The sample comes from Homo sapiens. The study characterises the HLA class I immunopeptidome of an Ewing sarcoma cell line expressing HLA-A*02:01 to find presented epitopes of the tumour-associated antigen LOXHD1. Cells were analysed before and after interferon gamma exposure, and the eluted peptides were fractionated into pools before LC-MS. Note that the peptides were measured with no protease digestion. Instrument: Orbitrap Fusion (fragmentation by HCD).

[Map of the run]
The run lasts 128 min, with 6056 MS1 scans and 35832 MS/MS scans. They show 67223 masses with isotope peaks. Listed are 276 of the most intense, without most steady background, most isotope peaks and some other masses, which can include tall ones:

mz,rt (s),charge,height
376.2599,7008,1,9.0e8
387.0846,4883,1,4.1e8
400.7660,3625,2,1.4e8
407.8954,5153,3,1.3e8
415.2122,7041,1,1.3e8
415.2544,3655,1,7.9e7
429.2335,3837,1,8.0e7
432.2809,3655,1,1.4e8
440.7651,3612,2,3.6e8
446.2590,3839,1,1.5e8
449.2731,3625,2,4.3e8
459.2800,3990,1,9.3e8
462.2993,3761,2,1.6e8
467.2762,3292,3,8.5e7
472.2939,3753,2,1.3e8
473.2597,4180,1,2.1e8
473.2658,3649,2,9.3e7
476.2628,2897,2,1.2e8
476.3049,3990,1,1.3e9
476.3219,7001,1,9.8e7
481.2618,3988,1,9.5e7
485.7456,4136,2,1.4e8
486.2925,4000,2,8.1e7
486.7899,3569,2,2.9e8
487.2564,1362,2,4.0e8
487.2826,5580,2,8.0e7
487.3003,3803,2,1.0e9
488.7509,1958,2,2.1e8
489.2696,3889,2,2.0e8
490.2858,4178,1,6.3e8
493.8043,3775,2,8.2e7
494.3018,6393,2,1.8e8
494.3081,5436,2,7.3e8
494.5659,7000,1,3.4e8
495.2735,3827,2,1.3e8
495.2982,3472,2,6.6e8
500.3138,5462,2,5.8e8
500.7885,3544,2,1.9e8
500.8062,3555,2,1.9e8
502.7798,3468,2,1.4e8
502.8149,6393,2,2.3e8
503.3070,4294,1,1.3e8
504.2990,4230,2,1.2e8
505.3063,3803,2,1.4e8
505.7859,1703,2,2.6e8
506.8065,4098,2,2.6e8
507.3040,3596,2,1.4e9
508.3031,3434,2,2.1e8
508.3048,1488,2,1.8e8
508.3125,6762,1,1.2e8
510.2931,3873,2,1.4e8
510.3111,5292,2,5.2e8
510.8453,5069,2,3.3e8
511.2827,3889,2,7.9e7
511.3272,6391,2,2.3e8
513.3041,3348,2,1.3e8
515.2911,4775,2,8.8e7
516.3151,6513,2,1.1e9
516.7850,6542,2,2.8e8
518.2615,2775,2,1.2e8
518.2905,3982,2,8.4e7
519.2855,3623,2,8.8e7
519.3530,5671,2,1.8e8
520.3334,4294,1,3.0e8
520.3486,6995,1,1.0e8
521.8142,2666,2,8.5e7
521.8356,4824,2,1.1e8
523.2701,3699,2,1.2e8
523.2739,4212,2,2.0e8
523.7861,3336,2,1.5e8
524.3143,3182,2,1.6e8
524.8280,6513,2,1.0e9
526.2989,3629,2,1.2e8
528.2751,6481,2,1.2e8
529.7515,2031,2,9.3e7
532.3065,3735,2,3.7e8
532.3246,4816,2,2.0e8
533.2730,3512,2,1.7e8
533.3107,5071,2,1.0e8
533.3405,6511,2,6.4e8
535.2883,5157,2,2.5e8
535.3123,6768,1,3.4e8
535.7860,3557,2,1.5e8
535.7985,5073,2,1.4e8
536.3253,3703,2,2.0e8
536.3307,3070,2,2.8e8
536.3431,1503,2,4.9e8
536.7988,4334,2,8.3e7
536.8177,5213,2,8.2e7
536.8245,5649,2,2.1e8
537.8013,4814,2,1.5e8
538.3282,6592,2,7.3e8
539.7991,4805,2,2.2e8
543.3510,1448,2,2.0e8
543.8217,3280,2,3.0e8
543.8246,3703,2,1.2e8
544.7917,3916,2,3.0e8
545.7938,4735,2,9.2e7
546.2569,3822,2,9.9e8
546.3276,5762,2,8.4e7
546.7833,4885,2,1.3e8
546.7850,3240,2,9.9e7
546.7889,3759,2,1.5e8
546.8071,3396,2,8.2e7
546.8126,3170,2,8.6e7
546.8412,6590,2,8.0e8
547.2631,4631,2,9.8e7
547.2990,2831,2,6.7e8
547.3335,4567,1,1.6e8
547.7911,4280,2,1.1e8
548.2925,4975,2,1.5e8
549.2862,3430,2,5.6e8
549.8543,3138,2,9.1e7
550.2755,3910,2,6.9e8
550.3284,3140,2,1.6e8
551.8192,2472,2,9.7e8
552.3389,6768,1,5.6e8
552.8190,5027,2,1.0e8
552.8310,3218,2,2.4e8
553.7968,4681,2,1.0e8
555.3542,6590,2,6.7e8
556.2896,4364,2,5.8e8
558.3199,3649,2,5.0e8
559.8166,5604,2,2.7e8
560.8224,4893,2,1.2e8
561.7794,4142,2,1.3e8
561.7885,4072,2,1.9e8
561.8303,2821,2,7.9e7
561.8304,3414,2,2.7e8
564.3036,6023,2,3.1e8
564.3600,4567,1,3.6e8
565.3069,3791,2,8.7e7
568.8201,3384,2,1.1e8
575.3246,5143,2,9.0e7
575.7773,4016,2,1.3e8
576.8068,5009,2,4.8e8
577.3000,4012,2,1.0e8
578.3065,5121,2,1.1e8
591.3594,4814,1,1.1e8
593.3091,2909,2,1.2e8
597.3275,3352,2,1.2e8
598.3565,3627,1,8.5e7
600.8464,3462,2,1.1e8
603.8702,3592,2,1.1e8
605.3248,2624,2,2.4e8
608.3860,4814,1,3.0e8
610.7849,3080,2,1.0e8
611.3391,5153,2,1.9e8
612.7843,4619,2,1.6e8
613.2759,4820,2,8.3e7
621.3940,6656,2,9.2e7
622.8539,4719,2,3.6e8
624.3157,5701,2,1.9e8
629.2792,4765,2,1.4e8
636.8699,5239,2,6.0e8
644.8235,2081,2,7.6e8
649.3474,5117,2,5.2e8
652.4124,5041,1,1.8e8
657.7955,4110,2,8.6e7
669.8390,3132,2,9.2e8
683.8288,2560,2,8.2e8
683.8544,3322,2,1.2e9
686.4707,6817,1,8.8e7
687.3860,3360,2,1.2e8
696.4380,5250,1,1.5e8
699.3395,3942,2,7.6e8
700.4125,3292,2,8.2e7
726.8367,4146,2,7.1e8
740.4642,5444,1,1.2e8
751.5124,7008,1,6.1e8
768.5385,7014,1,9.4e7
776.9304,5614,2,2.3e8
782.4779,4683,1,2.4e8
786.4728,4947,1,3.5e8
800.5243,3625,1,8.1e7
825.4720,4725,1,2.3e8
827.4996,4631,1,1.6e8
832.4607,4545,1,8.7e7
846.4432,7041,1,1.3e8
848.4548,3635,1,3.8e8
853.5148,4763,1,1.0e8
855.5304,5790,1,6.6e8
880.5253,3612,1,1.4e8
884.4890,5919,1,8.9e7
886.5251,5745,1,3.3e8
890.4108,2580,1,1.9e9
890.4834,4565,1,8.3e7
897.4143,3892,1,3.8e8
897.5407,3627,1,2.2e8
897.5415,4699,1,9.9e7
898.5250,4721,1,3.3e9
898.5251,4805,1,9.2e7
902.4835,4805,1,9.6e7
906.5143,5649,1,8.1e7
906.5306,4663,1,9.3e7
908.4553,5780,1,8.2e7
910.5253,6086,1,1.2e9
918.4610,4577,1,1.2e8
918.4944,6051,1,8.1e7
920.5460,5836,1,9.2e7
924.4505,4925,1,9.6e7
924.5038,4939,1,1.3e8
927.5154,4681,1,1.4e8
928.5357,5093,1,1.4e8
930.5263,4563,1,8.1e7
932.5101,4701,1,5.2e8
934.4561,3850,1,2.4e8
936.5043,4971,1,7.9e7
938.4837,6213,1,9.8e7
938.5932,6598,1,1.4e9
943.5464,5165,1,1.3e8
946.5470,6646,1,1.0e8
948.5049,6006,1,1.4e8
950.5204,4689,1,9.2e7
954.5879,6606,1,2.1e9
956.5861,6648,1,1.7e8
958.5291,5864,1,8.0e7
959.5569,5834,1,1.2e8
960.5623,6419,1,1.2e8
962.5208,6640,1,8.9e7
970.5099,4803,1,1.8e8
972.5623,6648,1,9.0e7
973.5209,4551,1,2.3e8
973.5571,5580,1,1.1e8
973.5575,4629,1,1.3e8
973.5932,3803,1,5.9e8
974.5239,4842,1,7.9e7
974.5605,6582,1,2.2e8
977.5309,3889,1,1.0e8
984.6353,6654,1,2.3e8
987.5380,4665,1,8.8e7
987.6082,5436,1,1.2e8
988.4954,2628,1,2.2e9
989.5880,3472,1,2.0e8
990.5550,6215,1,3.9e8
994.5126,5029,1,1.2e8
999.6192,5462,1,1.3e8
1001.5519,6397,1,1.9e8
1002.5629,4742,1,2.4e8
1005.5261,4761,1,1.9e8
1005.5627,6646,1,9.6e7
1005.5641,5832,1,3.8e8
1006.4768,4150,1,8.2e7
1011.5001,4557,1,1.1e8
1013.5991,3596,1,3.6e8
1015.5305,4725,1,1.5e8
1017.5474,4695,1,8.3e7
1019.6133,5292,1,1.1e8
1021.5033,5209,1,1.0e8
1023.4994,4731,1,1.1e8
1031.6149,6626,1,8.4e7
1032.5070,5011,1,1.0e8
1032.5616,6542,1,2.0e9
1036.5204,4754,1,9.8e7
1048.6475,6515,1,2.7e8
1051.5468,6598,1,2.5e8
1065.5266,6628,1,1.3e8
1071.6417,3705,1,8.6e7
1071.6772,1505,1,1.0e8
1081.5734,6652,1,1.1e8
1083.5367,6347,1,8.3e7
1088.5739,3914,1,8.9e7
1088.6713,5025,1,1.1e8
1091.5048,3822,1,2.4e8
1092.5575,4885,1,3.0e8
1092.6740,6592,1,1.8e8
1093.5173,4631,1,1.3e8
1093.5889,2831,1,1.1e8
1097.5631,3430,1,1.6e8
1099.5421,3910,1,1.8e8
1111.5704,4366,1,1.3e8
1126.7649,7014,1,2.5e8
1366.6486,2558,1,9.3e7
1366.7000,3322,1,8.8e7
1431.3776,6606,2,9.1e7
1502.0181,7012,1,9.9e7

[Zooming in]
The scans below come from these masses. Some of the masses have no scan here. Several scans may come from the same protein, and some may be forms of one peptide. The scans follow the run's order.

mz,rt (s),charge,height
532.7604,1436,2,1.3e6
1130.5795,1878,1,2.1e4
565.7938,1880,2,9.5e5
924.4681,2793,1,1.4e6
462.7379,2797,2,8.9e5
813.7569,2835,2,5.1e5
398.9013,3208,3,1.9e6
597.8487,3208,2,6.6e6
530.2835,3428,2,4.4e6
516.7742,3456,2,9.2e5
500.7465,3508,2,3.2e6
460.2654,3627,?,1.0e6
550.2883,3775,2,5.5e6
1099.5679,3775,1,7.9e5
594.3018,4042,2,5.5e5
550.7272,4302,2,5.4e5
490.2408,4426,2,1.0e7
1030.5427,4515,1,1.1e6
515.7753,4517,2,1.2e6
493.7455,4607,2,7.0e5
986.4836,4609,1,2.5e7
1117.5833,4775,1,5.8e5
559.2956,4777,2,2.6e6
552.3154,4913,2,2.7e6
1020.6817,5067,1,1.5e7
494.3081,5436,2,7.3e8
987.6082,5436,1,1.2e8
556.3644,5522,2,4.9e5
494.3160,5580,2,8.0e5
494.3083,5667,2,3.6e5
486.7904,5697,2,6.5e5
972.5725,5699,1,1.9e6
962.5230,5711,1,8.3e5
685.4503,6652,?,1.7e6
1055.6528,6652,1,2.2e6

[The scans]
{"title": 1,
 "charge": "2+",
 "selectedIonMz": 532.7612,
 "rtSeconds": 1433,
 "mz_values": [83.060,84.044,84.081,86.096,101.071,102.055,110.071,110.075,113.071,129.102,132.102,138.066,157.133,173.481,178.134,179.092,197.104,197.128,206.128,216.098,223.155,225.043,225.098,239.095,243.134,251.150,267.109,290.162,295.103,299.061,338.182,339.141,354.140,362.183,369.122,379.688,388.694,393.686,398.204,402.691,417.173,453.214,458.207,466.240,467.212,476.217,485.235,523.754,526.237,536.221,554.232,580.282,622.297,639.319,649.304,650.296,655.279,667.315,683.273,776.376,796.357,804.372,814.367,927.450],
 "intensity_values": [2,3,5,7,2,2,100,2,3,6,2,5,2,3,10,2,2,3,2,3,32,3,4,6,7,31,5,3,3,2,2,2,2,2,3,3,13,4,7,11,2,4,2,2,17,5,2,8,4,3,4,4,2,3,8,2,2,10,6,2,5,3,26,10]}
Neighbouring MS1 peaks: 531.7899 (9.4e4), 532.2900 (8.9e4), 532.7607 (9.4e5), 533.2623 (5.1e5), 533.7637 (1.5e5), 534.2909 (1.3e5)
Rank 1: HLSQNSHEL
Est. probability: 99%
From: Arf-GAP with SH3 domain, ANK repeat and PH domain-containing protein 3 (ASAP3, Q8TDY4)
Explained peaks: 132.102 = y1; 398.204 = y3; 485.235 = y4; 814.367 = y7; 927.450 = y8; 251.150 = b2; 338.182 = b3; 466.240 = b4; 580.282 = b5; 667.315 = b6; 804.372 = b7; 402.691 = b7++; 467.212 = b8++; 243.134 = y2-H2O; 796.357 = y7-H2O; 649.304 = b6-H2O; 393.686 = b7-H2O++; 458.207 = b8-H2O++; 223.155 = a2; 639.319 = a6; 776.376 = a7; 523.754 = p-H2O++; 197.104 = int(SH-CO); 216.098 = int(SQ); 225.098 = int(SH); 267.109 = int(HE); 339.141 = int(NSH); 354.140 = int(SHE); 417.173 = int(SQNS); 84.044 = imm E-H2O; 86.096 = imm L/I; 101.071 = imm Q; 102.055 = imm E; 110.071 = imm H

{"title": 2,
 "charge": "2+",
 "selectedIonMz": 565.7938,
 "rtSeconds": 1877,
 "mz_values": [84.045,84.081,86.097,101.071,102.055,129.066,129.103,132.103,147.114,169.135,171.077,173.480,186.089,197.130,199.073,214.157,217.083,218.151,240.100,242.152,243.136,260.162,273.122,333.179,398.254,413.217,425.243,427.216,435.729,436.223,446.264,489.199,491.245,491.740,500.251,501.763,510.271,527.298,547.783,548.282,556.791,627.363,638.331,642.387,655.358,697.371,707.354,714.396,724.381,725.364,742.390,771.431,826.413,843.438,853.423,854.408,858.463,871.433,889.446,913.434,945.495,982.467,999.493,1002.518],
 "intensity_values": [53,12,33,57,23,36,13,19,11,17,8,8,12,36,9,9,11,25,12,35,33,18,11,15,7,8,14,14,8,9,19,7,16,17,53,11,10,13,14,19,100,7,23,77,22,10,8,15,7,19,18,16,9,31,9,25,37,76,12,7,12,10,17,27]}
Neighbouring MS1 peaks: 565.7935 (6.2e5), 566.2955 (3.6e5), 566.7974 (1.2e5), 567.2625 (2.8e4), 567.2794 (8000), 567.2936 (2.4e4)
Rank 1: QLREQSEQL
Est. probability: 99%
From: Histone-lysine N-methyltransferase, H3 lysine-79 specific (DOT1L, Q8TEK3)
Explained peaks: 132.103 = y1; 260.162 = y2; 889.446 = y7; 501.763 = y8++; 242.152 = b2; 398.254 = b3; 527.298 = b4; 655.358 = b5; 742.390 = b6; 871.433 = b7; 436.223 = b7++; 999.493 = b8; 500.251 = b8++; 243.136 = y2-NH3; 510.271 = b4-NH3; 638.331 = b5-NH3; 724.381 = b6-H2O; 725.364 = b6-NH3; 853.423 = b7-H2O; 854.408 = b7-NH3; 427.216 = b7-H2O++; 982.467 = b8-NH3; 491.245 = b8-H2O++; 491.740 = b8-NH3++; 101.071 = a1; 214.157 = a2; 627.363 = a5; 714.396 = a6; 843.438 = a7; 556.791 = p-H2O++; 199.073 = int(SE-H2O); 217.083 = int(SE); 84.045 = imm E-H2O; 86.097 = imm L/I; 102.055 = imm E

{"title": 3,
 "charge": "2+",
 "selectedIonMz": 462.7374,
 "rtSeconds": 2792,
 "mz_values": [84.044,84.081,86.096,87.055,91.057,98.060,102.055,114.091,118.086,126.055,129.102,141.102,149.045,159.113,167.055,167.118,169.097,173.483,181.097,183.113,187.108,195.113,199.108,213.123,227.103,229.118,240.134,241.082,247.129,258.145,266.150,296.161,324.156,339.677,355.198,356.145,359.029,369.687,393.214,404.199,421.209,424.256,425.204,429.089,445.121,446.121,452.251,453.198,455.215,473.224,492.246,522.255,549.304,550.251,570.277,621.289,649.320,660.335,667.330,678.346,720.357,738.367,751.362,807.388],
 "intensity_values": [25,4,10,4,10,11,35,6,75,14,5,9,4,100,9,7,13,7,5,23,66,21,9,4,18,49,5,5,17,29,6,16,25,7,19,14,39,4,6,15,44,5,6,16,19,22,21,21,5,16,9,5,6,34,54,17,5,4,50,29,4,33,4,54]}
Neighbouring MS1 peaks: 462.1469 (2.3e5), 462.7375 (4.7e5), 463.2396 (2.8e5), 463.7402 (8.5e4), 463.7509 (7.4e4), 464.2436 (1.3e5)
Rank 1: SVAPPPEEV
Est. probability: 99%
From: Migration and invasion enhancer 1 (MIEN1, Q9BRT3)
Explained peaks: 118.086 = y1; 247.129 = y2; 473.224 = y4; 570.277 = y5; 667.330 = y6; 738.367 = y7; 187.108 = b2; 258.145 = b3; 355.198 = b4; 452.251 = b5; 549.304 = b6; 678.346 = b7; 807.388 = b8; 229.118 = y2-H2O; 455.215 = y4-H2O; 649.320 = y6-H2O; 720.357 = y7-H2O; 169.097 = b2-H2O; 240.134 = b3-H2O; 660.335 = b7-H2O; 159.113 = a2; 424.256 = a5; 167.118 = int(PP-CO); 195.113 = int(PP); 199.108 = int(PE-CO); 227.103 = int(PE); 266.150 = int(APP); 324.156 = int(PPE); 356.145 = int(PEE); 421.209 = int(PPPE); 453.198 = int(PPEE); 550.251 = int(PPPEE); 84.044 = imm E-H2O; 102.055 = imm E

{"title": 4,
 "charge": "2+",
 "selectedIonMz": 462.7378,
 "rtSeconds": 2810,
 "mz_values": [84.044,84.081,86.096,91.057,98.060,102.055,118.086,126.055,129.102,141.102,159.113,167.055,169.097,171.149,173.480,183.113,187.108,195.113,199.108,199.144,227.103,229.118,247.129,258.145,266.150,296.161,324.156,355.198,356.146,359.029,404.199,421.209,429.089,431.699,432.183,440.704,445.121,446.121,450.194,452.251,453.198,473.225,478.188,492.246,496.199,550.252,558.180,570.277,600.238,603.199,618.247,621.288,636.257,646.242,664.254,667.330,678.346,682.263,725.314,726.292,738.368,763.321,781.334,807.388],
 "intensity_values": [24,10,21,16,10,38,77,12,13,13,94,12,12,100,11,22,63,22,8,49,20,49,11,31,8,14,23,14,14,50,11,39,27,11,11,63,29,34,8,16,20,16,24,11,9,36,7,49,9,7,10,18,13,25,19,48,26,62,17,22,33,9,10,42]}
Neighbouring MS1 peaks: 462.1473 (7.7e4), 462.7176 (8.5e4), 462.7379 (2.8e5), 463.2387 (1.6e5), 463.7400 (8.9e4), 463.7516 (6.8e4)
The same precursor as scan 3 and at about the same time. Shared peaks include that scan's b7, b8, y1, y2, y4, y5, y6 and y7.
Rank 1: SVAPPPEEV
Est. probability: 99%
From: Migration and invasion enhancer 1 (MIEN1, Q9BRT3)
Explained peaks: 118.086 = y1; 247.129 = y2; 473.225 = y4; 570.277 = y5; 667.330 = y6; 738.368 = y7; 187.108 = b2; 258.145 = b3; 355.198 = b4; 452.251 = b5; 678.346 = b7; 807.388 = b8; 229.118 = y2-H2O; 169.097 = b2-H2O; 159.113 = a2; 266.150 = int(APP); 324.156 = int(PPE); 356.146 = int(PEE); 421.209 = int(PPPE); 453.198 = int(PPEE); 550.252 = int(PPPEE); 84.044 = imm E-H2O; 102.055 = imm E

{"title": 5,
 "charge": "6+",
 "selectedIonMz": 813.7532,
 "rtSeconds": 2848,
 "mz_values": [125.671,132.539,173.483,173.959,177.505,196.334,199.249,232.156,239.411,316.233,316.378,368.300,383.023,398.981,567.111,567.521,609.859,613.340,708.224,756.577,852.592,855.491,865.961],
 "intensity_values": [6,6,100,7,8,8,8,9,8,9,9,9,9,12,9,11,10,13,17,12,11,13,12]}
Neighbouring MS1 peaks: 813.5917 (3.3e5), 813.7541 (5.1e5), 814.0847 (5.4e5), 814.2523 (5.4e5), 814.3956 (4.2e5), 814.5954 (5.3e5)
Rank 1: unknown

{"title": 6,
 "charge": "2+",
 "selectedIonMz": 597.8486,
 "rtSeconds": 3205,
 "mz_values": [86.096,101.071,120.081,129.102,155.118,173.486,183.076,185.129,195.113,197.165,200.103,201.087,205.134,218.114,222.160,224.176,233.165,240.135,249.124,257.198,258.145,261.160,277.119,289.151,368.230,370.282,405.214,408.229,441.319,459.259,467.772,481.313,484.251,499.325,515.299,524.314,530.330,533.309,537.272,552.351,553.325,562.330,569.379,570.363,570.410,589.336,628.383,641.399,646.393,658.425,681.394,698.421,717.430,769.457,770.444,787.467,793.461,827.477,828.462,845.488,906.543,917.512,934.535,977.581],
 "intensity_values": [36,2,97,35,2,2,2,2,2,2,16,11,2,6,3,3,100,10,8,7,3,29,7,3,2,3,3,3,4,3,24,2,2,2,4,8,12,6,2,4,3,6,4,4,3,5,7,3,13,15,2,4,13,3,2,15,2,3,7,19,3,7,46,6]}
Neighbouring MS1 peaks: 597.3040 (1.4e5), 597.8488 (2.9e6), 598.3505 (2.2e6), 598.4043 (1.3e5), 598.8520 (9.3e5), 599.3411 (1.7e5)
Rank 1: FIFEKKLAQA
Est. probability: 99%
From: Ankyrin repeat and LEM domain-containing protein 2 (ANKLE2, Q86XL3)
Explained peaks: 218.114 = y2; 289.151 = y3; 530.330 = y5; 658.425 = y6; 787.467 = y7; 934.535 = y8; 467.772 = y8++; 524.314 = y9++; 261.160 = b2; 408.229 = b3; 537.272 = b4; 793.461 = b6; 906.543 = b7; 977.581 = b8; 553.325 = b9++; 200.103 = y2-H2O; 201.087 = y2-NH3; 641.399 = y6-NH3; 769.457 = y7-H2O; 770.444 = y7-NH3; 917.512 = y8-NH3; 459.259 = y8-NH3++; 233.165 = a2; 589.336 = p-NH3++; 185.129 = int(LA); 240.135 = int(EK-H2O); 249.124 = int(FE-CO); 257.198 = int(KK); 258.145 = int(EK); 277.119 = int(FE); 370.282 = int(KKL); 405.214 = int(FEK); 441.319 = int(KKLA); 499.325 = int(EKKL); 533.309 = int(FEKK); 86.096 = imm L/I; 101.071 = imm Q; 120.081 = imm F

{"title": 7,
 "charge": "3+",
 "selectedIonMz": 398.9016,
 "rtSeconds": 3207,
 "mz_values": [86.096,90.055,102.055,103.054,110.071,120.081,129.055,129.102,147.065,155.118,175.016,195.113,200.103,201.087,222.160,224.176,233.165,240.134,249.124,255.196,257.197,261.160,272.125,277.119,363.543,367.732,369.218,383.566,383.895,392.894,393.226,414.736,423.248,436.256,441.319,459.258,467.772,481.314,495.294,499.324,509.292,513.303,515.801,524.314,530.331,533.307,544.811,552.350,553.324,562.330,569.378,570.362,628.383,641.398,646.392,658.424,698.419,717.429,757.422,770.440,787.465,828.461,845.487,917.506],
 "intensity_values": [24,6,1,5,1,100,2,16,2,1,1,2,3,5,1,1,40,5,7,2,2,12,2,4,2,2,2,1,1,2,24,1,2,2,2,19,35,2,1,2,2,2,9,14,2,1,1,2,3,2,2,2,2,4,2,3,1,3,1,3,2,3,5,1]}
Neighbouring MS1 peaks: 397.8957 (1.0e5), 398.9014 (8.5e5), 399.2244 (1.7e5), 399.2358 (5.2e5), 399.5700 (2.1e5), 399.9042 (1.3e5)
Same neutral mass as scan 6, at another charge and at about the same time. Shared peaks include that scan's b2, b9++, y5, y6, y7, y8++ and y9++.
Rank 1: FIFEKKLAQA
Est. probability: 99%
From: Ankyrin repeat and LEM domain-containing protein 2 (ANKLE2, Q86XL3)
Explained peaks: 90.055 = y1; 530.331 = y5; 658.424 = y6; 787.465 = y7; 467.772 = y8++; 524.314 = y9++; 261.160 = b2; 553.324 = b9++; 200.103 = y2-H2O; 201.087 = y2-NH3; 272.125 = y3-NH3; 513.303 = y5-NH3; 641.398 = y6-NH3; 770.440 = y7-NH3; 917.506 = y8-NH3; 459.258 = y8-NH3++; 515.801 = y9-NH3++; 544.811 = b9-NH3++; 233.165 = a2; 392.894 = p-H2O+++; 393.226 = p-NH3+++; 249.124 = int(FE-CO); 257.197 = int(KK); 277.119 = int(FE); 441.319 = int(KKLA); 499.324 = int(EKKL); 533.307 = int(FEKK); 86.096 = imm L/I; 102.055 = imm E; 120.081 = imm F

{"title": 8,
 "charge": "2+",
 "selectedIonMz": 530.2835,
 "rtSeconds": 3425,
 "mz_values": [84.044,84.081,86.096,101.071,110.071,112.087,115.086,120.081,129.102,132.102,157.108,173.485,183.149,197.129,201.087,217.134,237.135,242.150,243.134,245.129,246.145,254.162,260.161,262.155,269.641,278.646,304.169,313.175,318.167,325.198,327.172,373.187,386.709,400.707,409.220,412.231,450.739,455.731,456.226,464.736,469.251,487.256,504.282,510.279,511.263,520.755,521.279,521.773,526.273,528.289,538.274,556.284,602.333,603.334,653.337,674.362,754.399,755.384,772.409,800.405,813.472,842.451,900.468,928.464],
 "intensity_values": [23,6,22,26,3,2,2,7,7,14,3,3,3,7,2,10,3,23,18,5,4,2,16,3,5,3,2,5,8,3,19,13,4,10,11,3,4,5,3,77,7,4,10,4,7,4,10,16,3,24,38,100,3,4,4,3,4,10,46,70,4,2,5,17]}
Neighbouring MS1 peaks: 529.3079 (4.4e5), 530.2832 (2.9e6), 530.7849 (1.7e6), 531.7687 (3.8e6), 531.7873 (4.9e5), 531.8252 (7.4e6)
Rank 1: RPASGSPFQL
Est. probability: 99%
From: E3 ubiquitin-protein ligase UHRF1 (UHRF1, Q96T88)
Explained peaks: 132.102 = y1; 260.161 = y2; 504.282 = y4; 254.162 = b2; 325.198 = b3; 412.231 = b4; 469.251 = b5; 556.284 = b6; 278.646 = b6++; 653.337 = b7; 327.172 = b7++; 800.405 = b8; 400.707 = b8++; 928.464 = b9; 464.736 = b9++; 242.150 = y2-H2O; 243.134 = y2-NH3; 487.256 = y4-NH3; 237.135 = b2-NH3; 538.274 = b6-H2O; 269.641 = b6-H2O++; 318.167 = b7-H2O++; 455.731 = b9-H2O++; 456.226 = b9-NH3++; 528.289 = a6; 772.409 = a8; 900.468 = a9; 521.279 = p-H2O++; 521.773 = p-NH3++; 217.134 = int(PF-CO); 245.129 = int(PF); 373.187 = int(PFQ); 84.044 = imm Q-NH3; 86.096 = imm L/I; 101.071 = imm Q; 112.087 = imm R-NH3; 120.081 = imm F

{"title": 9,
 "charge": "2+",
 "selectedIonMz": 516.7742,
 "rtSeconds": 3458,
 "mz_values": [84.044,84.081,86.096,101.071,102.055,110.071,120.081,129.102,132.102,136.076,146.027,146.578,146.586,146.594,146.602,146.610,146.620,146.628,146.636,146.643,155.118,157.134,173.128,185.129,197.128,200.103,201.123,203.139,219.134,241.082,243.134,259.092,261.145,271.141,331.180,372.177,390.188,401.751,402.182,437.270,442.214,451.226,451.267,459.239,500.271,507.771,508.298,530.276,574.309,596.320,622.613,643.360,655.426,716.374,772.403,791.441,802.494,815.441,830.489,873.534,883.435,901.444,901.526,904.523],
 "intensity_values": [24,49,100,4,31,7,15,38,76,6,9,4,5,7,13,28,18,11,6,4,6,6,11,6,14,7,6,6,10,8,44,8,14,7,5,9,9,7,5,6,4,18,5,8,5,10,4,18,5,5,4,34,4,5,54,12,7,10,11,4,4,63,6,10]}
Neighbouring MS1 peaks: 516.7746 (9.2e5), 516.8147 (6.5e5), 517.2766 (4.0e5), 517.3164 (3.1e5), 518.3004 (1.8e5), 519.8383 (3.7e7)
Rank 1: KMAQALEEL
Est. probability: 99%
From: Lamin-B2 (LMNB2, Q03252)
Explained peaks: 132.102 = y1; 261.145 = y2; 390.188 = y3; 574.309 = y5; 331.180 = b3; 459.239 = b4; 530.276 = b5; 643.360 = b6; 772.403 = b7; 901.444 = b8; 451.226 = b8++; 243.134 = y2-H2O; 372.177 = y3-H2O; 442.214 = b4-NH3; 883.435 = b8-H2O; 507.771 = p-H2O++; 157.134 = int(AL-CO); 185.129 = int(AL); 200.103 = int(AQ); 241.082 = int(EE-H2O); 259.092 = int(EE); 271.141 = int(AQA); 402.182 = int(MAQA); 84.044 = imm E-H2O; 84.081 = imm K-NH3; 86.096 = imm L/I; 101.071 = imm Q; 102.055 = imm E

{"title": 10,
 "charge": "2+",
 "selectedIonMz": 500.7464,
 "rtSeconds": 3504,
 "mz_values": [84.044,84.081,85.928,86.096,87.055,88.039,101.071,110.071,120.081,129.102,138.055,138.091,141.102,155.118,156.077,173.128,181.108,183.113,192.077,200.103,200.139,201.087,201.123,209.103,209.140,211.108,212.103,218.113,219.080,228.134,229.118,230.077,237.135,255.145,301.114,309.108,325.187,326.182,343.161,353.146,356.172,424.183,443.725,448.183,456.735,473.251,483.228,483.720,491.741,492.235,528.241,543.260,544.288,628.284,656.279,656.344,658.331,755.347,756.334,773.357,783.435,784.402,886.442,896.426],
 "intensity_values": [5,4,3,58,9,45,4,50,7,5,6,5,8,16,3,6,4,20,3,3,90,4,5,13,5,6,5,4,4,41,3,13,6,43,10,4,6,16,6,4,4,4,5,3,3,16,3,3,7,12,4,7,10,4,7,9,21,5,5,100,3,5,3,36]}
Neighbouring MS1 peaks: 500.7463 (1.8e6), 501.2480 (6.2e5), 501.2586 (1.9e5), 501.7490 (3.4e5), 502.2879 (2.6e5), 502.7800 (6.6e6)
Rank 1: NLDNAFAHV
Est. probability: 99%
From: Guanine nucleotide exchange factor subunit RIC1 (RIC1, Q4ADV7)
Explained peaks: 255.145 = y2; 326.182 = y3; 473.251 = y4; 544.288 = y5; 658.331 = y6; 773.357 = y7; 886.442 = y8; 443.725 = y8++; 228.134 = b2; 343.161 = b3; 528.241 = b5; 237.135 = y2-H2O; 755.347 = y7-H2O; 756.334 = y7-NH3; 211.108 = b2-NH3; 87.055 = a1; 200.139 = a2; 491.741 = p-H2O++; 492.235 = p-NH3++; 181.108 = int(AH-CO); 201.123 = int(LD-CO); 209.103 = int(AH); 229.118 = int(LD); 230.077 = int(DN); 301.114 = int(DNA); 356.172 = int(FAH); 448.183 = int(DNAF); 86.096 = imm L/I; 88.039 = imm D; 110.071 = imm H; 120.081 = imm F
Probably mixed in: AM(+15.99)PNLLQQA [z=2] - 218.113 = y2; 219.080 = b2; 543.260 = b5; 656.344 = b6; 783.435 = y7; 784.402 = b7

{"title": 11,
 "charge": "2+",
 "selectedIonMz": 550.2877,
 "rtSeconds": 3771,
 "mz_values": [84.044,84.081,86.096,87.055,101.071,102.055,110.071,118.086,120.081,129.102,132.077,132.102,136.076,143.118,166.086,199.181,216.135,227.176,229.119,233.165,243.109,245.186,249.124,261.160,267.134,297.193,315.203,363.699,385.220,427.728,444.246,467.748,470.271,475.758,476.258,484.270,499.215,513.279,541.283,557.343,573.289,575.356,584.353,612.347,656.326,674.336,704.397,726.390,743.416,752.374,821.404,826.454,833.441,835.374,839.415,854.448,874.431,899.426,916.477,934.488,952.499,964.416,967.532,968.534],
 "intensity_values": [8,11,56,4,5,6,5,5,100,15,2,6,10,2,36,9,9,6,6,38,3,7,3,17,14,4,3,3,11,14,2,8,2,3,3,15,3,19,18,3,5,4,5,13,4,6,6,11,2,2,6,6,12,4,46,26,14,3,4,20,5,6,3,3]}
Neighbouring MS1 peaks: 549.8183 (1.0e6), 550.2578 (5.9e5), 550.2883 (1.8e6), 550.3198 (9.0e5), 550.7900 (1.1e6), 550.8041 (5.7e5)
Rank 1: FLSKVEETF
Est. probability: 99%
From: E3 ubiquitin-protein ligase UHRF1 (UHRF1, Q96T88)
Explained peaks: 166.086 = y1; 267.134 = y2; 839.415 = y7; 952.499 = y8; 261.160 = b2; 575.356 = b5; 704.397 = b6; 833.441 = b7; 934.488 = b8; 467.748 = b8++; 249.124 = y2-H2O; 821.404 = y7-H2O; 557.343 = b5-H2O; 916.477 = b8-H2O; 233.165 = a2; 541.283 = p-H2O++; 216.135 = int(SK); 229.119 = int(VE); 297.193 = int(SKV-H2O); 315.203 = int(SKV); 444.246 = int(SKVE); 84.044 = imm E-H2O; 84.081 = imm K-NH3; 86.096 = imm L/I; 102.055 = imm E; 120.081 = imm F
Probably mixed in: RIDQVNQLL [z=2] - 132.102 = y1; 245.186 = y2; 385.220 = b3; 513.279 = b4; 612.347 = b5; 726.390 = b6; 854.448 = b7; 967.532 = b8

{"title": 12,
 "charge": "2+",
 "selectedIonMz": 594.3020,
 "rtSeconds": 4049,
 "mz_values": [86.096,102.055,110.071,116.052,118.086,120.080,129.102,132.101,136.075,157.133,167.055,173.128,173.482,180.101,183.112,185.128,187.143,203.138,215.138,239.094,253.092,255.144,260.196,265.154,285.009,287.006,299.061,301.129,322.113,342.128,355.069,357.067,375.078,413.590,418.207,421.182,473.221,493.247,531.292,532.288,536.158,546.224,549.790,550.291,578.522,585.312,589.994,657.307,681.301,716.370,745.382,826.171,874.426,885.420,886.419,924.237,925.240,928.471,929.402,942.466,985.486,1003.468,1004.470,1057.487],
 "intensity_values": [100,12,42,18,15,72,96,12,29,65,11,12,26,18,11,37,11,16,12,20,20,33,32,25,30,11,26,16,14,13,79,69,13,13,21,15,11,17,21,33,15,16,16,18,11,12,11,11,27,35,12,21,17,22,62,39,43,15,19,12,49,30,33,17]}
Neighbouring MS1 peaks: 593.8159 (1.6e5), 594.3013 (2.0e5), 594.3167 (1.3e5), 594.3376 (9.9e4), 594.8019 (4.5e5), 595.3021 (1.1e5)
Rank 1: ALEEDVIYHV
Est. probability: 99%
From: E3 ubiquitin-protein ligase UHRF1 (UHRF1, Q96T88)
Explained peaks: 118.086 = y1; 255.144 = y2; 418.207 = y3; 531.292 = y4; 745.382 = y6; 874.426 = y7; 1003.468 = y8; 185.128 = b2; 657.307 = b6; 157.133 = a2; 86.096 = imm L/I; 102.055 = imm E; 110.071 = imm H; 136.075 = imm Y; 1004.470 = y8 isotope

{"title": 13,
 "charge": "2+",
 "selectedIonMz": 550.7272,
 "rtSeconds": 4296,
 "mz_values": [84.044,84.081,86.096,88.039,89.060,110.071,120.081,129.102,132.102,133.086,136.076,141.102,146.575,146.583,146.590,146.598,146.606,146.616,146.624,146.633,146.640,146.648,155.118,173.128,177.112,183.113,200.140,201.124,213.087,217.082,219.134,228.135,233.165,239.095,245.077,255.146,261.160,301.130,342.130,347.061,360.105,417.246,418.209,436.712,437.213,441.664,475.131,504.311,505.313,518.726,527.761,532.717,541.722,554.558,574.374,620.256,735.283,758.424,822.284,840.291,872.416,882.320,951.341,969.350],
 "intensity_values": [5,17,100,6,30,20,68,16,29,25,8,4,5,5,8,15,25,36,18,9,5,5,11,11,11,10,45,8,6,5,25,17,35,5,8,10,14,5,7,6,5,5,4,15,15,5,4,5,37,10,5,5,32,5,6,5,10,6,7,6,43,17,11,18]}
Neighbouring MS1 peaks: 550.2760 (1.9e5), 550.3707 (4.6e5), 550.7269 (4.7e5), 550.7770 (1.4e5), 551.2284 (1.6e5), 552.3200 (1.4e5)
Rank 1: FLDEDDM(+15.99)SL
Est. probability: 99%
From: Ankyrin repeat and LEM domain-containing protein 2 (ANKLE2, Q86XL3)
Explained peaks: 132.102 = y1; 219.134 = y2; 840.291 = y7; 261.160 = b2; 620.256 = b5; 735.283 = b6; 882.320 = b7; 969.350 = b8; 201.124 = y2-H2O; 822.284 = y7-H2O; 951.341 = b8-H2O; 233.165 = a2; 518.726 = p-CH4SO++; 541.722 = p-H2O++; 360.105 = int(DED); 475.131 = int(DEDD); 84.044 = imm E-H2O; 86.096 = imm L/I; 88.039 = imm D; 120.081 = imm F

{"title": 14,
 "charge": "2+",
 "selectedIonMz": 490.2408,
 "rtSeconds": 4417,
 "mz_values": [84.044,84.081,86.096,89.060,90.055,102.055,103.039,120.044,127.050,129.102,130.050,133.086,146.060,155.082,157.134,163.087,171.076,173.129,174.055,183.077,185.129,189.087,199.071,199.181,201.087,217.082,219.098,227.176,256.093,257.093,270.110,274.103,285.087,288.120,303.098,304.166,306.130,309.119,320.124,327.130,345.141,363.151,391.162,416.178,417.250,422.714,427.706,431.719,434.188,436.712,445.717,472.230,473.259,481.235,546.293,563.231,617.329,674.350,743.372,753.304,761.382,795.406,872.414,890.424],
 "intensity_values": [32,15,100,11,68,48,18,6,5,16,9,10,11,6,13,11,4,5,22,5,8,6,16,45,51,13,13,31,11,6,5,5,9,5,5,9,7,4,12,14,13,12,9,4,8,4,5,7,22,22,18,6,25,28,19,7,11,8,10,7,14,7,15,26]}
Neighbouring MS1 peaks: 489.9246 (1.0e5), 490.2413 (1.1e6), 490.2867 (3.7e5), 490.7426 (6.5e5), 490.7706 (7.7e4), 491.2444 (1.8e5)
Rank 1: EAGDKFIEA
Est. probability: 35%
Other candidates: SRTSELSEA [10%]
Another sequence also explains some of the peaks.
From: LIM domain-binding protein 3 (LDB3, O75112), if the peptide is right
Explained peaks for the leading candidate: 90.055 = y1; 219.098 = y2; 201.087 = b2; 761.382 = b7; 890.424 = b8; 445.717 = b8++; 183.077 = b2-H2O; 743.372 = b7-H2O; 872.414 = b8-H2O; 436.712 = b8-H2O++; 102.055 = a1; 481.235 = p-H2O++; 84.044 = imm E-H2O; 84.081 = imm K-NH3; 86.096 = imm L/I

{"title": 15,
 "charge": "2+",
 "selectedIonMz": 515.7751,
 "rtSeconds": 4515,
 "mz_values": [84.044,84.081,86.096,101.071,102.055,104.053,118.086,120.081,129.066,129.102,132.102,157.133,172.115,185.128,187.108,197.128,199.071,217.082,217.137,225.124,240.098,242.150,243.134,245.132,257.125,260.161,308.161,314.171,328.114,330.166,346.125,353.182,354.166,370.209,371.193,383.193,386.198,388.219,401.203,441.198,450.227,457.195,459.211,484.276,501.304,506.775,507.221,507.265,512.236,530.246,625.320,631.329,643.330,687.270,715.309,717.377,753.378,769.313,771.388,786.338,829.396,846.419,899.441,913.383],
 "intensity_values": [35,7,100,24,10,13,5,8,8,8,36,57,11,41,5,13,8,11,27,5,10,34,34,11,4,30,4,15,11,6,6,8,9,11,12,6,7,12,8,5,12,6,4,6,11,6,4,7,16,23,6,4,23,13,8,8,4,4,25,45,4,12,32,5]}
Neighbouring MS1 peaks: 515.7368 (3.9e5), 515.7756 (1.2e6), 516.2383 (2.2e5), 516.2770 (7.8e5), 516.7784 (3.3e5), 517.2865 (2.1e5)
Rank 1: ALESELQQL
Est. probability: 99%
From: Pre-B-cell leukemia transcription factor-interacting protein 1 (PBXIP1, Q96AQ6)
Explained peaks: 132.102 = y1; 260.161 = y2; 388.219 = y3; 501.304 = y4; 717.377 = y6; 846.419 = y7; 185.128 = b2; 314.171 = b3; 401.203 = b4; 530.246 = b5; 643.330 = b6; 771.388 = b7; 899.441 = b8; 242.150 = y2-H2O; 243.134 = y2-NH3; 370.209 = y3-H2O; 371.193 = y3-NH3; 484.276 = y4-NH3; 829.396 = y7-NH3; 383.193 = b4-H2O; 512.236 = b5-H2O; 625.320 = b6-H2O; 753.378 = b7-H2O; 157.133 = a2; 507.265 = p-NH3++; 199.071 = int(ES-H2O); 217.082 = int(ES); 257.125 = int(QQ); 328.114 = int(ESE-H2O); 330.166 = int(LES); 346.125 = int(ESE); 459.211 = int(LESE); 84.044 = imm E-H2O; 86.096 = imm L/I; 101.071 = imm Q; 102.055 = imm E

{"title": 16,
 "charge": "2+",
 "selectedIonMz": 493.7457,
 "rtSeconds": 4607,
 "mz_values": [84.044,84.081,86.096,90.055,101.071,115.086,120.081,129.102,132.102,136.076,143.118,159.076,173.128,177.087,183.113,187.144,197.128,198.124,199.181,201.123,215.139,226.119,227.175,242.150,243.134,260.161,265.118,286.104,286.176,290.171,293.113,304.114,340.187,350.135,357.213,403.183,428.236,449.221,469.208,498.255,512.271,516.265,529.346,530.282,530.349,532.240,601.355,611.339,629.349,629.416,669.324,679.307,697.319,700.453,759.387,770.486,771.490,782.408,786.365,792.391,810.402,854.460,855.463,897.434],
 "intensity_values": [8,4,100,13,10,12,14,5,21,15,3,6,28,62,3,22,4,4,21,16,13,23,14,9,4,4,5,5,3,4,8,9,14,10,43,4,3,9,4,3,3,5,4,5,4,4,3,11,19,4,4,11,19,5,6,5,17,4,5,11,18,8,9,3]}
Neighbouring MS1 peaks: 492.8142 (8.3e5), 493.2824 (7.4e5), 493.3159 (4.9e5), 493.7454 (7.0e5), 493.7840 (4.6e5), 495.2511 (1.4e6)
Rank 1: TVYEGFISA
Est. probability: 95%
From: E3 ubiquitin-protein ligase FANCL (FANCL, Q9NW38)
Explained peaks: 90.055 = y1; 177.087 = y2; 290.171 = y3; 786.365 = y7; 201.123 = b2; 697.319 = b6; 810.402 = b7; 897.434 = b8; 159.076 = y2-H2O; 183.113 = b2-H2O; 532.240 = b5-H2O; 679.307 = b6-H2O; 792.391 = b7-H2O; 173.128 = a2; 669.324 = a6; 782.408 = a7; 265.118 = int(YE-CO); 293.113 = int(YE); 350.135 = int(YEG); 84.044 = imm E-H2O; 86.096 = imm L/I; 120.081 = imm F; 136.076 = imm Y
Probably mixed in: TLAAVLQRI [z=2] - 132.102 = y1; 215.139 = b2; 286.176 = b3; 357.213 = b4; 529.346 = y4; 770.486 = y7

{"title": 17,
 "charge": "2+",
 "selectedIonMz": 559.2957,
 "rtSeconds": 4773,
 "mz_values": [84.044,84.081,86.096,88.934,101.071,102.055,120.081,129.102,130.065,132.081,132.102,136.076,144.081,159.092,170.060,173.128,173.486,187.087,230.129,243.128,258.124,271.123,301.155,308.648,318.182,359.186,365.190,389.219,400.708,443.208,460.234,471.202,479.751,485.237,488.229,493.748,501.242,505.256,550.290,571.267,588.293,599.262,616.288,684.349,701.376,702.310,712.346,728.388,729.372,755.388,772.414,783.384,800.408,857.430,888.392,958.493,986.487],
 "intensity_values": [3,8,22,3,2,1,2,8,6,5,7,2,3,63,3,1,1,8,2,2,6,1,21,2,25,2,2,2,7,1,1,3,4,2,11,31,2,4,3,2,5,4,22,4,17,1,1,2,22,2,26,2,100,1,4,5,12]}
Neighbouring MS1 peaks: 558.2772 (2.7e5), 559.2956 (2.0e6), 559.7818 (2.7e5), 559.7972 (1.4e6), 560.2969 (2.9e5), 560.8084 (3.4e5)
Rank 1: RMAEQLAWL
Est. probability: 99%
From: Transcription factor IIIB 50 kDa subunit (BRF2, Q9HAW0)
Explained peaks: 132.102 = y1; 318.182 = y2; 389.219 = y3; 359.186 = b3; 488.229 = b4; 616.288 = b5; 308.648 = b5++; 729.372 = b6; 365.190 = b6++; 800.408 = b7; 400.708 = b7++; 986.487 = b8; 493.748 = b8++; 271.123 = b2-NH3; 471.202 = b4-NH3; 599.262 = b5-NH3; 712.346 = b6-NH3; 783.384 = b7-NH3; 485.237 = b8-NH3++; 460.234 = a4; 588.293 = a5; 701.376 = a6; 772.414 = a7; 958.493 = a8; 550.290 = p-H2O++; 230.129 = int(AW-CO); 258.124 = int(AW); 84.044 = imm E-H2O; 86.096 = imm L/I; 101.071 = imm Q; 102.055 = imm E; 159.092 = imm W

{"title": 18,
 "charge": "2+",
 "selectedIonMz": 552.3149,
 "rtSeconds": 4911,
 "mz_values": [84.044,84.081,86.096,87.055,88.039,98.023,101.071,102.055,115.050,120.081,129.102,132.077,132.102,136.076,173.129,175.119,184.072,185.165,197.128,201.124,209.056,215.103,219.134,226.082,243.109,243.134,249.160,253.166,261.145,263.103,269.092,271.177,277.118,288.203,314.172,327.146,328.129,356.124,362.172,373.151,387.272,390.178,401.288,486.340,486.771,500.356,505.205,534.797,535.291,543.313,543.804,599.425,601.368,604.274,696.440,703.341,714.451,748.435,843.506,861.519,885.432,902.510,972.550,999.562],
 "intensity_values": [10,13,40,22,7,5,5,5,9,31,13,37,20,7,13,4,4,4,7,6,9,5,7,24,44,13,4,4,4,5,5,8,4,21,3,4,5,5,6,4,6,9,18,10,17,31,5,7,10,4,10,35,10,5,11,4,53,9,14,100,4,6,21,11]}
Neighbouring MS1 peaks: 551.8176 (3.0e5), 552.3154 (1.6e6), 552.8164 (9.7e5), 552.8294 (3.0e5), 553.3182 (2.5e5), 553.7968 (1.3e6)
Rank 1: NQFDVVIRL
Est. probability: 99%
From: Lactosylceramide alpha-2,3-sialyltransferase (ST3GAL5, Q9UNP4)
Explained peaks: 132.102 = y1; 288.203 = y2; 401.288 = y3; 500.356 = y4; 599.425 = y5; 714.451 = y6; 861.519 = y7; 243.109 = b2; 390.178 = b3; 505.205 = b4; 604.274 = b5; 703.341 = b6; 486.771 = b8++; 271.177 = y2-NH3; 696.440 = y6-H2O; 843.506 = y7-H2O; 972.550 = y8-NH3; 226.082 = b2-NH3; 373.151 = b3-NH3; 87.055 = a1; 543.313 = p-H2O++; 543.804 = p-NH3++; 215.103 = int(DV); 263.103 = int(FD); 314.172 = int(DVV); 362.172 = int(FDV); 84.044 = imm Q-NH3; 86.096 = imm L/I; 88.039 = imm D; 101.071 = imm Q; 120.081 = imm F

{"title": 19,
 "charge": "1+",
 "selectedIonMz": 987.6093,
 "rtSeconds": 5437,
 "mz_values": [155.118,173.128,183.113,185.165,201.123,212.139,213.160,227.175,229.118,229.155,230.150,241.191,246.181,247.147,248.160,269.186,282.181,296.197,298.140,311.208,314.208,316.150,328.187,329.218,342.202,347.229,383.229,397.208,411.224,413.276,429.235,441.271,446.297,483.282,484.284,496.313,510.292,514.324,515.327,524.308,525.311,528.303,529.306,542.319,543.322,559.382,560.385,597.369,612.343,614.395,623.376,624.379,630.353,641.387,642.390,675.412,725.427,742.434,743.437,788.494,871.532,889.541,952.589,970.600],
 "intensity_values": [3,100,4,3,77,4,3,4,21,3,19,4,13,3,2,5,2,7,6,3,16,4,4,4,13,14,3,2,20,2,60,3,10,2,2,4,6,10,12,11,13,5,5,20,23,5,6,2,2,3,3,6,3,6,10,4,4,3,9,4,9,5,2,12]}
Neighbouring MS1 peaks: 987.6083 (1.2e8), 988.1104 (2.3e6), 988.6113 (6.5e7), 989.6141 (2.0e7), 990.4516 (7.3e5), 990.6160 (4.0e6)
Rank 1: SILDIVTKV
Est. probability: 99%
From: Raftlin-2 (RFTN2, Q52LD8)
Explained peaks: 246.181 = y2; 347.229 = y3; 446.297 = y4; 559.382 = y5; 201.123 = b2; 314.208 = b3; 429.235 = b4; 542.319 = b5; 641.387 = b6; 742.434 = b7; 329.218 = y3-H2O; 411.224 = b4-H2O; 524.308 = b5-H2O; 623.376 = b6-H2O; 173.128 = a2; 514.324 = a5; 185.165 = int(IV-CO); 212.139 = int(TK-H2O); 213.160 = int(IV); 227.175 = int(IL); 229.118 = int(LD); 230.150 = int(TK); 328.187 = int(DIV); 342.202 = int(ILD); 441.271 = int(LDIV)

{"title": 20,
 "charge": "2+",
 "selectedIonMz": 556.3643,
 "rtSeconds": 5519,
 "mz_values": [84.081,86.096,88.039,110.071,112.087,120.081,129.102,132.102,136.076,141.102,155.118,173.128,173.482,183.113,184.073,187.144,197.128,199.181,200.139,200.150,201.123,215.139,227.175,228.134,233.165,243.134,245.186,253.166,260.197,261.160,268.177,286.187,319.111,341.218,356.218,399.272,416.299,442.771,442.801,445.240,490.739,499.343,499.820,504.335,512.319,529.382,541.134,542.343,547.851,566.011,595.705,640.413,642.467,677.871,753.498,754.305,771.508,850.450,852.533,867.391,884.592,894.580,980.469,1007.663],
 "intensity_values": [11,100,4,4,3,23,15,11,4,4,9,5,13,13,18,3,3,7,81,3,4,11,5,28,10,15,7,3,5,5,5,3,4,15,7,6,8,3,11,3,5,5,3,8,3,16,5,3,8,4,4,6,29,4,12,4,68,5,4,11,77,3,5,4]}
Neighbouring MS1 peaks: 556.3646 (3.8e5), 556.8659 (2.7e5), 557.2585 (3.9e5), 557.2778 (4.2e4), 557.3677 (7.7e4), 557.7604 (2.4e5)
Rank 1: NLLELIRKL
Est. probability: 99%
From: Protein DGCR6L (DGCR6L, Q9BY27) (or a close relative)
Explained peaks: 132.102 = y1; 260.197 = y2; 416.299 = y3; 529.382 = y4; 642.467 = y5; 771.508 = y6; 884.592 = y7; 442.801 = y7++; 499.343 = y8++; 228.134 = b2; 341.218 = b3; 852.533 = b7; 399.272 = y3-NH3; 753.498 = y6-H2O; 200.139 = a2; 547.851 = p-NH3++; 199.181 = int(LL-CO); 215.139 = int(LE-CO); 227.175 = int(LL); 243.134 = int(LE); 356.218 = int(LLE); 512.319 = int(ELIR); 84.081 = imm K-NH3; 86.096 = imm L/I; 112.087 = imm R-NH3

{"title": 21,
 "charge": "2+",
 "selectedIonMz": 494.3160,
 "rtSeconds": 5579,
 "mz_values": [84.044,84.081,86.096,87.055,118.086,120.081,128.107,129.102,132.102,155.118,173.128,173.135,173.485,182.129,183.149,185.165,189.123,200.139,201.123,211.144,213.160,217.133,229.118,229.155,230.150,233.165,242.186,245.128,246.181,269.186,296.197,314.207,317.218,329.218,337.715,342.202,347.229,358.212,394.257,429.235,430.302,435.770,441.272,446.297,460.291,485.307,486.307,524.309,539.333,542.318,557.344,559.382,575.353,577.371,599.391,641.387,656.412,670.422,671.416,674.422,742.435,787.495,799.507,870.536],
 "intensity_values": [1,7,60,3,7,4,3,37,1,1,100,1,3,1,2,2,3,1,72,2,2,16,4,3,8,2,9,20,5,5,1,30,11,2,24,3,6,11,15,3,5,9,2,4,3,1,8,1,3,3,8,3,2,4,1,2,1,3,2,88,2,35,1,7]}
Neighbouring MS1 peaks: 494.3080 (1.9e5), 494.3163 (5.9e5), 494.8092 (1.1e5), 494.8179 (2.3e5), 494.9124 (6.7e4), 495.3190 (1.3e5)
Rank 1: SLLPFLKAV
Est. probability: 99%
From: Splicing factor 3B subunit 1 (SF3B1, O75533)
Explained peaks: 118.086 = y1; 189.123 = y2; 317.218 = y3; 430.302 = y4; 577.371 = y5; 674.422 = y6; 337.715 = y6++; 394.257 = y7++; 201.123 = b2; 314.207 = b3; 671.416 = b6; 799.507 = b7; 870.536 = b8; 296.197 = b3-H2O; 173.128 = a2; 485.307 = p-H2O++; 183.149 = int(LP-CO); 200.139 = int(KA); 211.144 = int(LP); 217.133 = int(PF-CO); 242.186 = int(LK); 245.128 = int(PF); 358.212 = int(LPF); 460.291 = int(FLKA); 486.307 = int(PFLK); 557.344 = int(PFLKA); 84.081 = imm K-NH3; 86.096 = imm L/I; 120.081 = imm F
Probably mixed in: SILDIVTKV [z=2] - 246.181 = y2; 347.229 = y3; 429.235 = b4; 446.297 = y4; 542.318 = b5; 559.382 = y5; 641.387 = b6; 742.435 = b7; 787.495 = y7

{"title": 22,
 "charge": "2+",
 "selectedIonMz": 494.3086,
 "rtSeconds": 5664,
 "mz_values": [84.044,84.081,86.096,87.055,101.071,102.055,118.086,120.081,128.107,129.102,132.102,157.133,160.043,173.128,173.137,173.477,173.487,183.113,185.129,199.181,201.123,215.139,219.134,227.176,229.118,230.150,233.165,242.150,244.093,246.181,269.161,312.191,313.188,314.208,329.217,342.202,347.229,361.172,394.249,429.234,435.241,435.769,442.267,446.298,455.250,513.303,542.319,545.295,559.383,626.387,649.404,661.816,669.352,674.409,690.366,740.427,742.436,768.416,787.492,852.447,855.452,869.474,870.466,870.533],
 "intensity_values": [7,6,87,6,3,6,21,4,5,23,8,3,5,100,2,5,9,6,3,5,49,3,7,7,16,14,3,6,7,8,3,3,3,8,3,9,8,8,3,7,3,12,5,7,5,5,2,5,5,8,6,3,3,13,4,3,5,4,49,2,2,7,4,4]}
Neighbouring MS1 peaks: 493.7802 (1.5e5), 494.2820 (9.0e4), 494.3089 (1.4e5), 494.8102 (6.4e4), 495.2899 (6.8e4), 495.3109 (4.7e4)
The same neutral mass as scan 19, in a different charge state, but 4 min later. The peaks in common include scan 19's b3, b4, b5, b7, y2, y3, y4 and y5.
Rank 1: SILDIVTKV
Est. probability: 99%
From: Raftlin-2 (RFTN2, Q52LD8)
Explained peaks: 118.086 = y1; 246.181 = y2; 347.229 = y3; 446.298 = y4; 559.383 = y5; 674.409 = y6; 787.492 = y7; 394.249 = y7++; 201.123 = b2; 314.208 = b3; 429.234 = b4; 542.319 = b5; 742.436 = b7; 870.533 = b8; 435.769 = b8++; 329.217 = y3-H2O; 215.139 = y4-NH3++; 183.113 = b2-H2O; 173.128 = a2; 199.181 = int(IL-CO); 227.176 = int(IL); 229.118 = int(LD); 230.150 = int(TK); 342.202 = int(ILD); 84.081 = imm K-NH3; 86.096 = imm L/I
Probably mixed in: SLLQALNEV [z=2] - 361.172 = y3; 442.267 = b4; 513.303 = b5; 545.295 = y5; 626.387 = b6; 740.427 = b7; 869.474 = b8

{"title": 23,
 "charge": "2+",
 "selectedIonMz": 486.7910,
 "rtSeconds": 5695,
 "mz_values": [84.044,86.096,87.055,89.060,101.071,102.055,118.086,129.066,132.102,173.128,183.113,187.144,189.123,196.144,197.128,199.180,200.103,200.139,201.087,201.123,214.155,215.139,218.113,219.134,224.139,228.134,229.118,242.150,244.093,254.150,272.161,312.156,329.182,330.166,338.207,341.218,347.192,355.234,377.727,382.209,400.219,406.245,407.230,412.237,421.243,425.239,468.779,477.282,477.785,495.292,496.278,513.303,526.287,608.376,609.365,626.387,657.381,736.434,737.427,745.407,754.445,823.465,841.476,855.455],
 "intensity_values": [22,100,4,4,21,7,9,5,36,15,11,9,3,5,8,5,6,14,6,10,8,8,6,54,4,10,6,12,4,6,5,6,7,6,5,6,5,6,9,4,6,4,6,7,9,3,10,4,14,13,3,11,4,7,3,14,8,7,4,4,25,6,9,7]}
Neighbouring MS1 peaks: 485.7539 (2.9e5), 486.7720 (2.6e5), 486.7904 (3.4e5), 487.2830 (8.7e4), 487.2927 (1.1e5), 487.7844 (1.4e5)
Rank 1: QLLSALQSL
Est. probability: 99%
From: Protein DGCR6L (DGCR6L, Q9BY27) (or a close relative)
Explained peaks: 132.102 = y1; 219.134 = y2; 347.192 = y3; 242.150 = b2; 355.234 = b3; 513.303 = b5; 626.387 = b6; 754.445 = b7; 841.476 = b8; 201.123 = y2-H2O; 329.182 = y3-H2O; 330.166 = y3-NH3; 224.139 = b2-H2O; 338.207 = b3-NH3; 425.239 = b4-NH3; 495.292 = b5-H2O; 496.278 = b5-NH3; 608.376 = b6-H2O; 609.365 = b6-NH3; 736.434 = b7-H2O; 823.465 = b8-H2O; 101.071 = a1; 214.155 = a2; 477.785 = p-H2O++; 254.150 = int(LSA-H2O); 272.161 = int(LSA); 400.219 = int(SALQ); 84.044 = imm Q-NH3; 86.096 = imm L/I

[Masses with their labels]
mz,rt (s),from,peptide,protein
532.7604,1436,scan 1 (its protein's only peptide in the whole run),HLSQNSHEL,ASAP3 (rests on one peptide)
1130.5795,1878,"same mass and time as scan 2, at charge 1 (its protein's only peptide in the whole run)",QLREQSEQL,DOT1L (rests on one peptide)
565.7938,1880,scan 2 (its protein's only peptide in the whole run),QLREQSEQL,DOT1L (rests on one peptide)
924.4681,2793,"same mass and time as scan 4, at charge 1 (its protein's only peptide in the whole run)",SVAPPPEEV,MIEN1 (rests on one peptide)
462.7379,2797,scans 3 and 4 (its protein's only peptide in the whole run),SVAPPPEEV,MIEN1 (rests on one peptide)
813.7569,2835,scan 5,not assigned,-
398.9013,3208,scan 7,FIFEKKLAQA,ANKLE2
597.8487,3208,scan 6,FIFEKKLAQA,ANKLE2
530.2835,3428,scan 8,RPASGSPFQL,UHRF1
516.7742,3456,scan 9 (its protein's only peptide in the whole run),KMAQALEEL,LMNB2 (rests on one peptide)
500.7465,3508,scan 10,NLDNAFAHV,RIC1
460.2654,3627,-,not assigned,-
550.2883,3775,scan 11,FLSKVEETF,UHRF1
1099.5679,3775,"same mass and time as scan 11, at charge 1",FLSKVEETF,UHRF1
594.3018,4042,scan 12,ALEEDVIYHV,UHRF1
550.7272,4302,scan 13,FLDEDDM(+15.99)SL,ANKLE2
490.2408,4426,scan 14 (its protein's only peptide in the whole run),EAGDKFIEA (only a guess),"LDB3, if the peptide is right (rests on one peptide)"
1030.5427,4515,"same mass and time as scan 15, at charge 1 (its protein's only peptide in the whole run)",ALESELQQL,PBXIP1 (rests on one peptide)
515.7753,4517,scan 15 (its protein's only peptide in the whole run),ALESELQQL,PBXIP1 (rests on one peptide)
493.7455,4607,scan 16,TVYEGFISA,FANCL
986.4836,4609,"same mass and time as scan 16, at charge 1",TVYEGFISA,FANCL
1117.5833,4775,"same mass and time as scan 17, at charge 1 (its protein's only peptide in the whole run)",RMAEQLAWL,BRF2 (rests on one peptide)
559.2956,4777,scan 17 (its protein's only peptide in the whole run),RMAEQLAWL,BRF2 (rests on one peptide)
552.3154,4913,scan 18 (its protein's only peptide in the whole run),NQFDVVIRL,ST3GAL5 (rests on one peptide)
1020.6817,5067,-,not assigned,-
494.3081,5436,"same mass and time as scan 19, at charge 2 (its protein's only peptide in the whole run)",SILDIVTKV,RFTN2 (rests on one peptide)
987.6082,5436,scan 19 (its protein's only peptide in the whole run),SILDIVTKV,RFTN2 (rests on one peptide)
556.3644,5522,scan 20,NLLELIRKL,DGCR6L (or a close relative)
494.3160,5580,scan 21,SLLPFLKAV,SF3B1
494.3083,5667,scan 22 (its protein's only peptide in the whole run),SILDIVTKV,RFTN2 (rests on one peptide)
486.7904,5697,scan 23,QLLSALQSL,DGCR6L (or a close relative)
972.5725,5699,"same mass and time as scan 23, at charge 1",QLLSALQSL,DGCR6L (or a close relative)
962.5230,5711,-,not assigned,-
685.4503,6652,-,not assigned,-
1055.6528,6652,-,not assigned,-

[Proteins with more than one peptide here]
- Scans 6, 7 and 13: 2 peptides of Ankyrin repeat and LEM domain-containing protein 2 (ANKLE2, Q86XL3). These scans cover residues 100-109 and 640-648 of its 938 residues.
- Scans 8, 11 and 12: 3 peptides of E3 ubiquitin-protein ligase UHRF1 (UHRF1, Q96T88). These scans cover residues 177-186 and 704-722 of its 793 residues.
- Scans 20 and 23: 2 peptides of Protein DGCR6L (DGCR6L, Q9BY27). These scans cover residues 23-31 and 178-186 of its 220 residues. Each could also come from a close relative.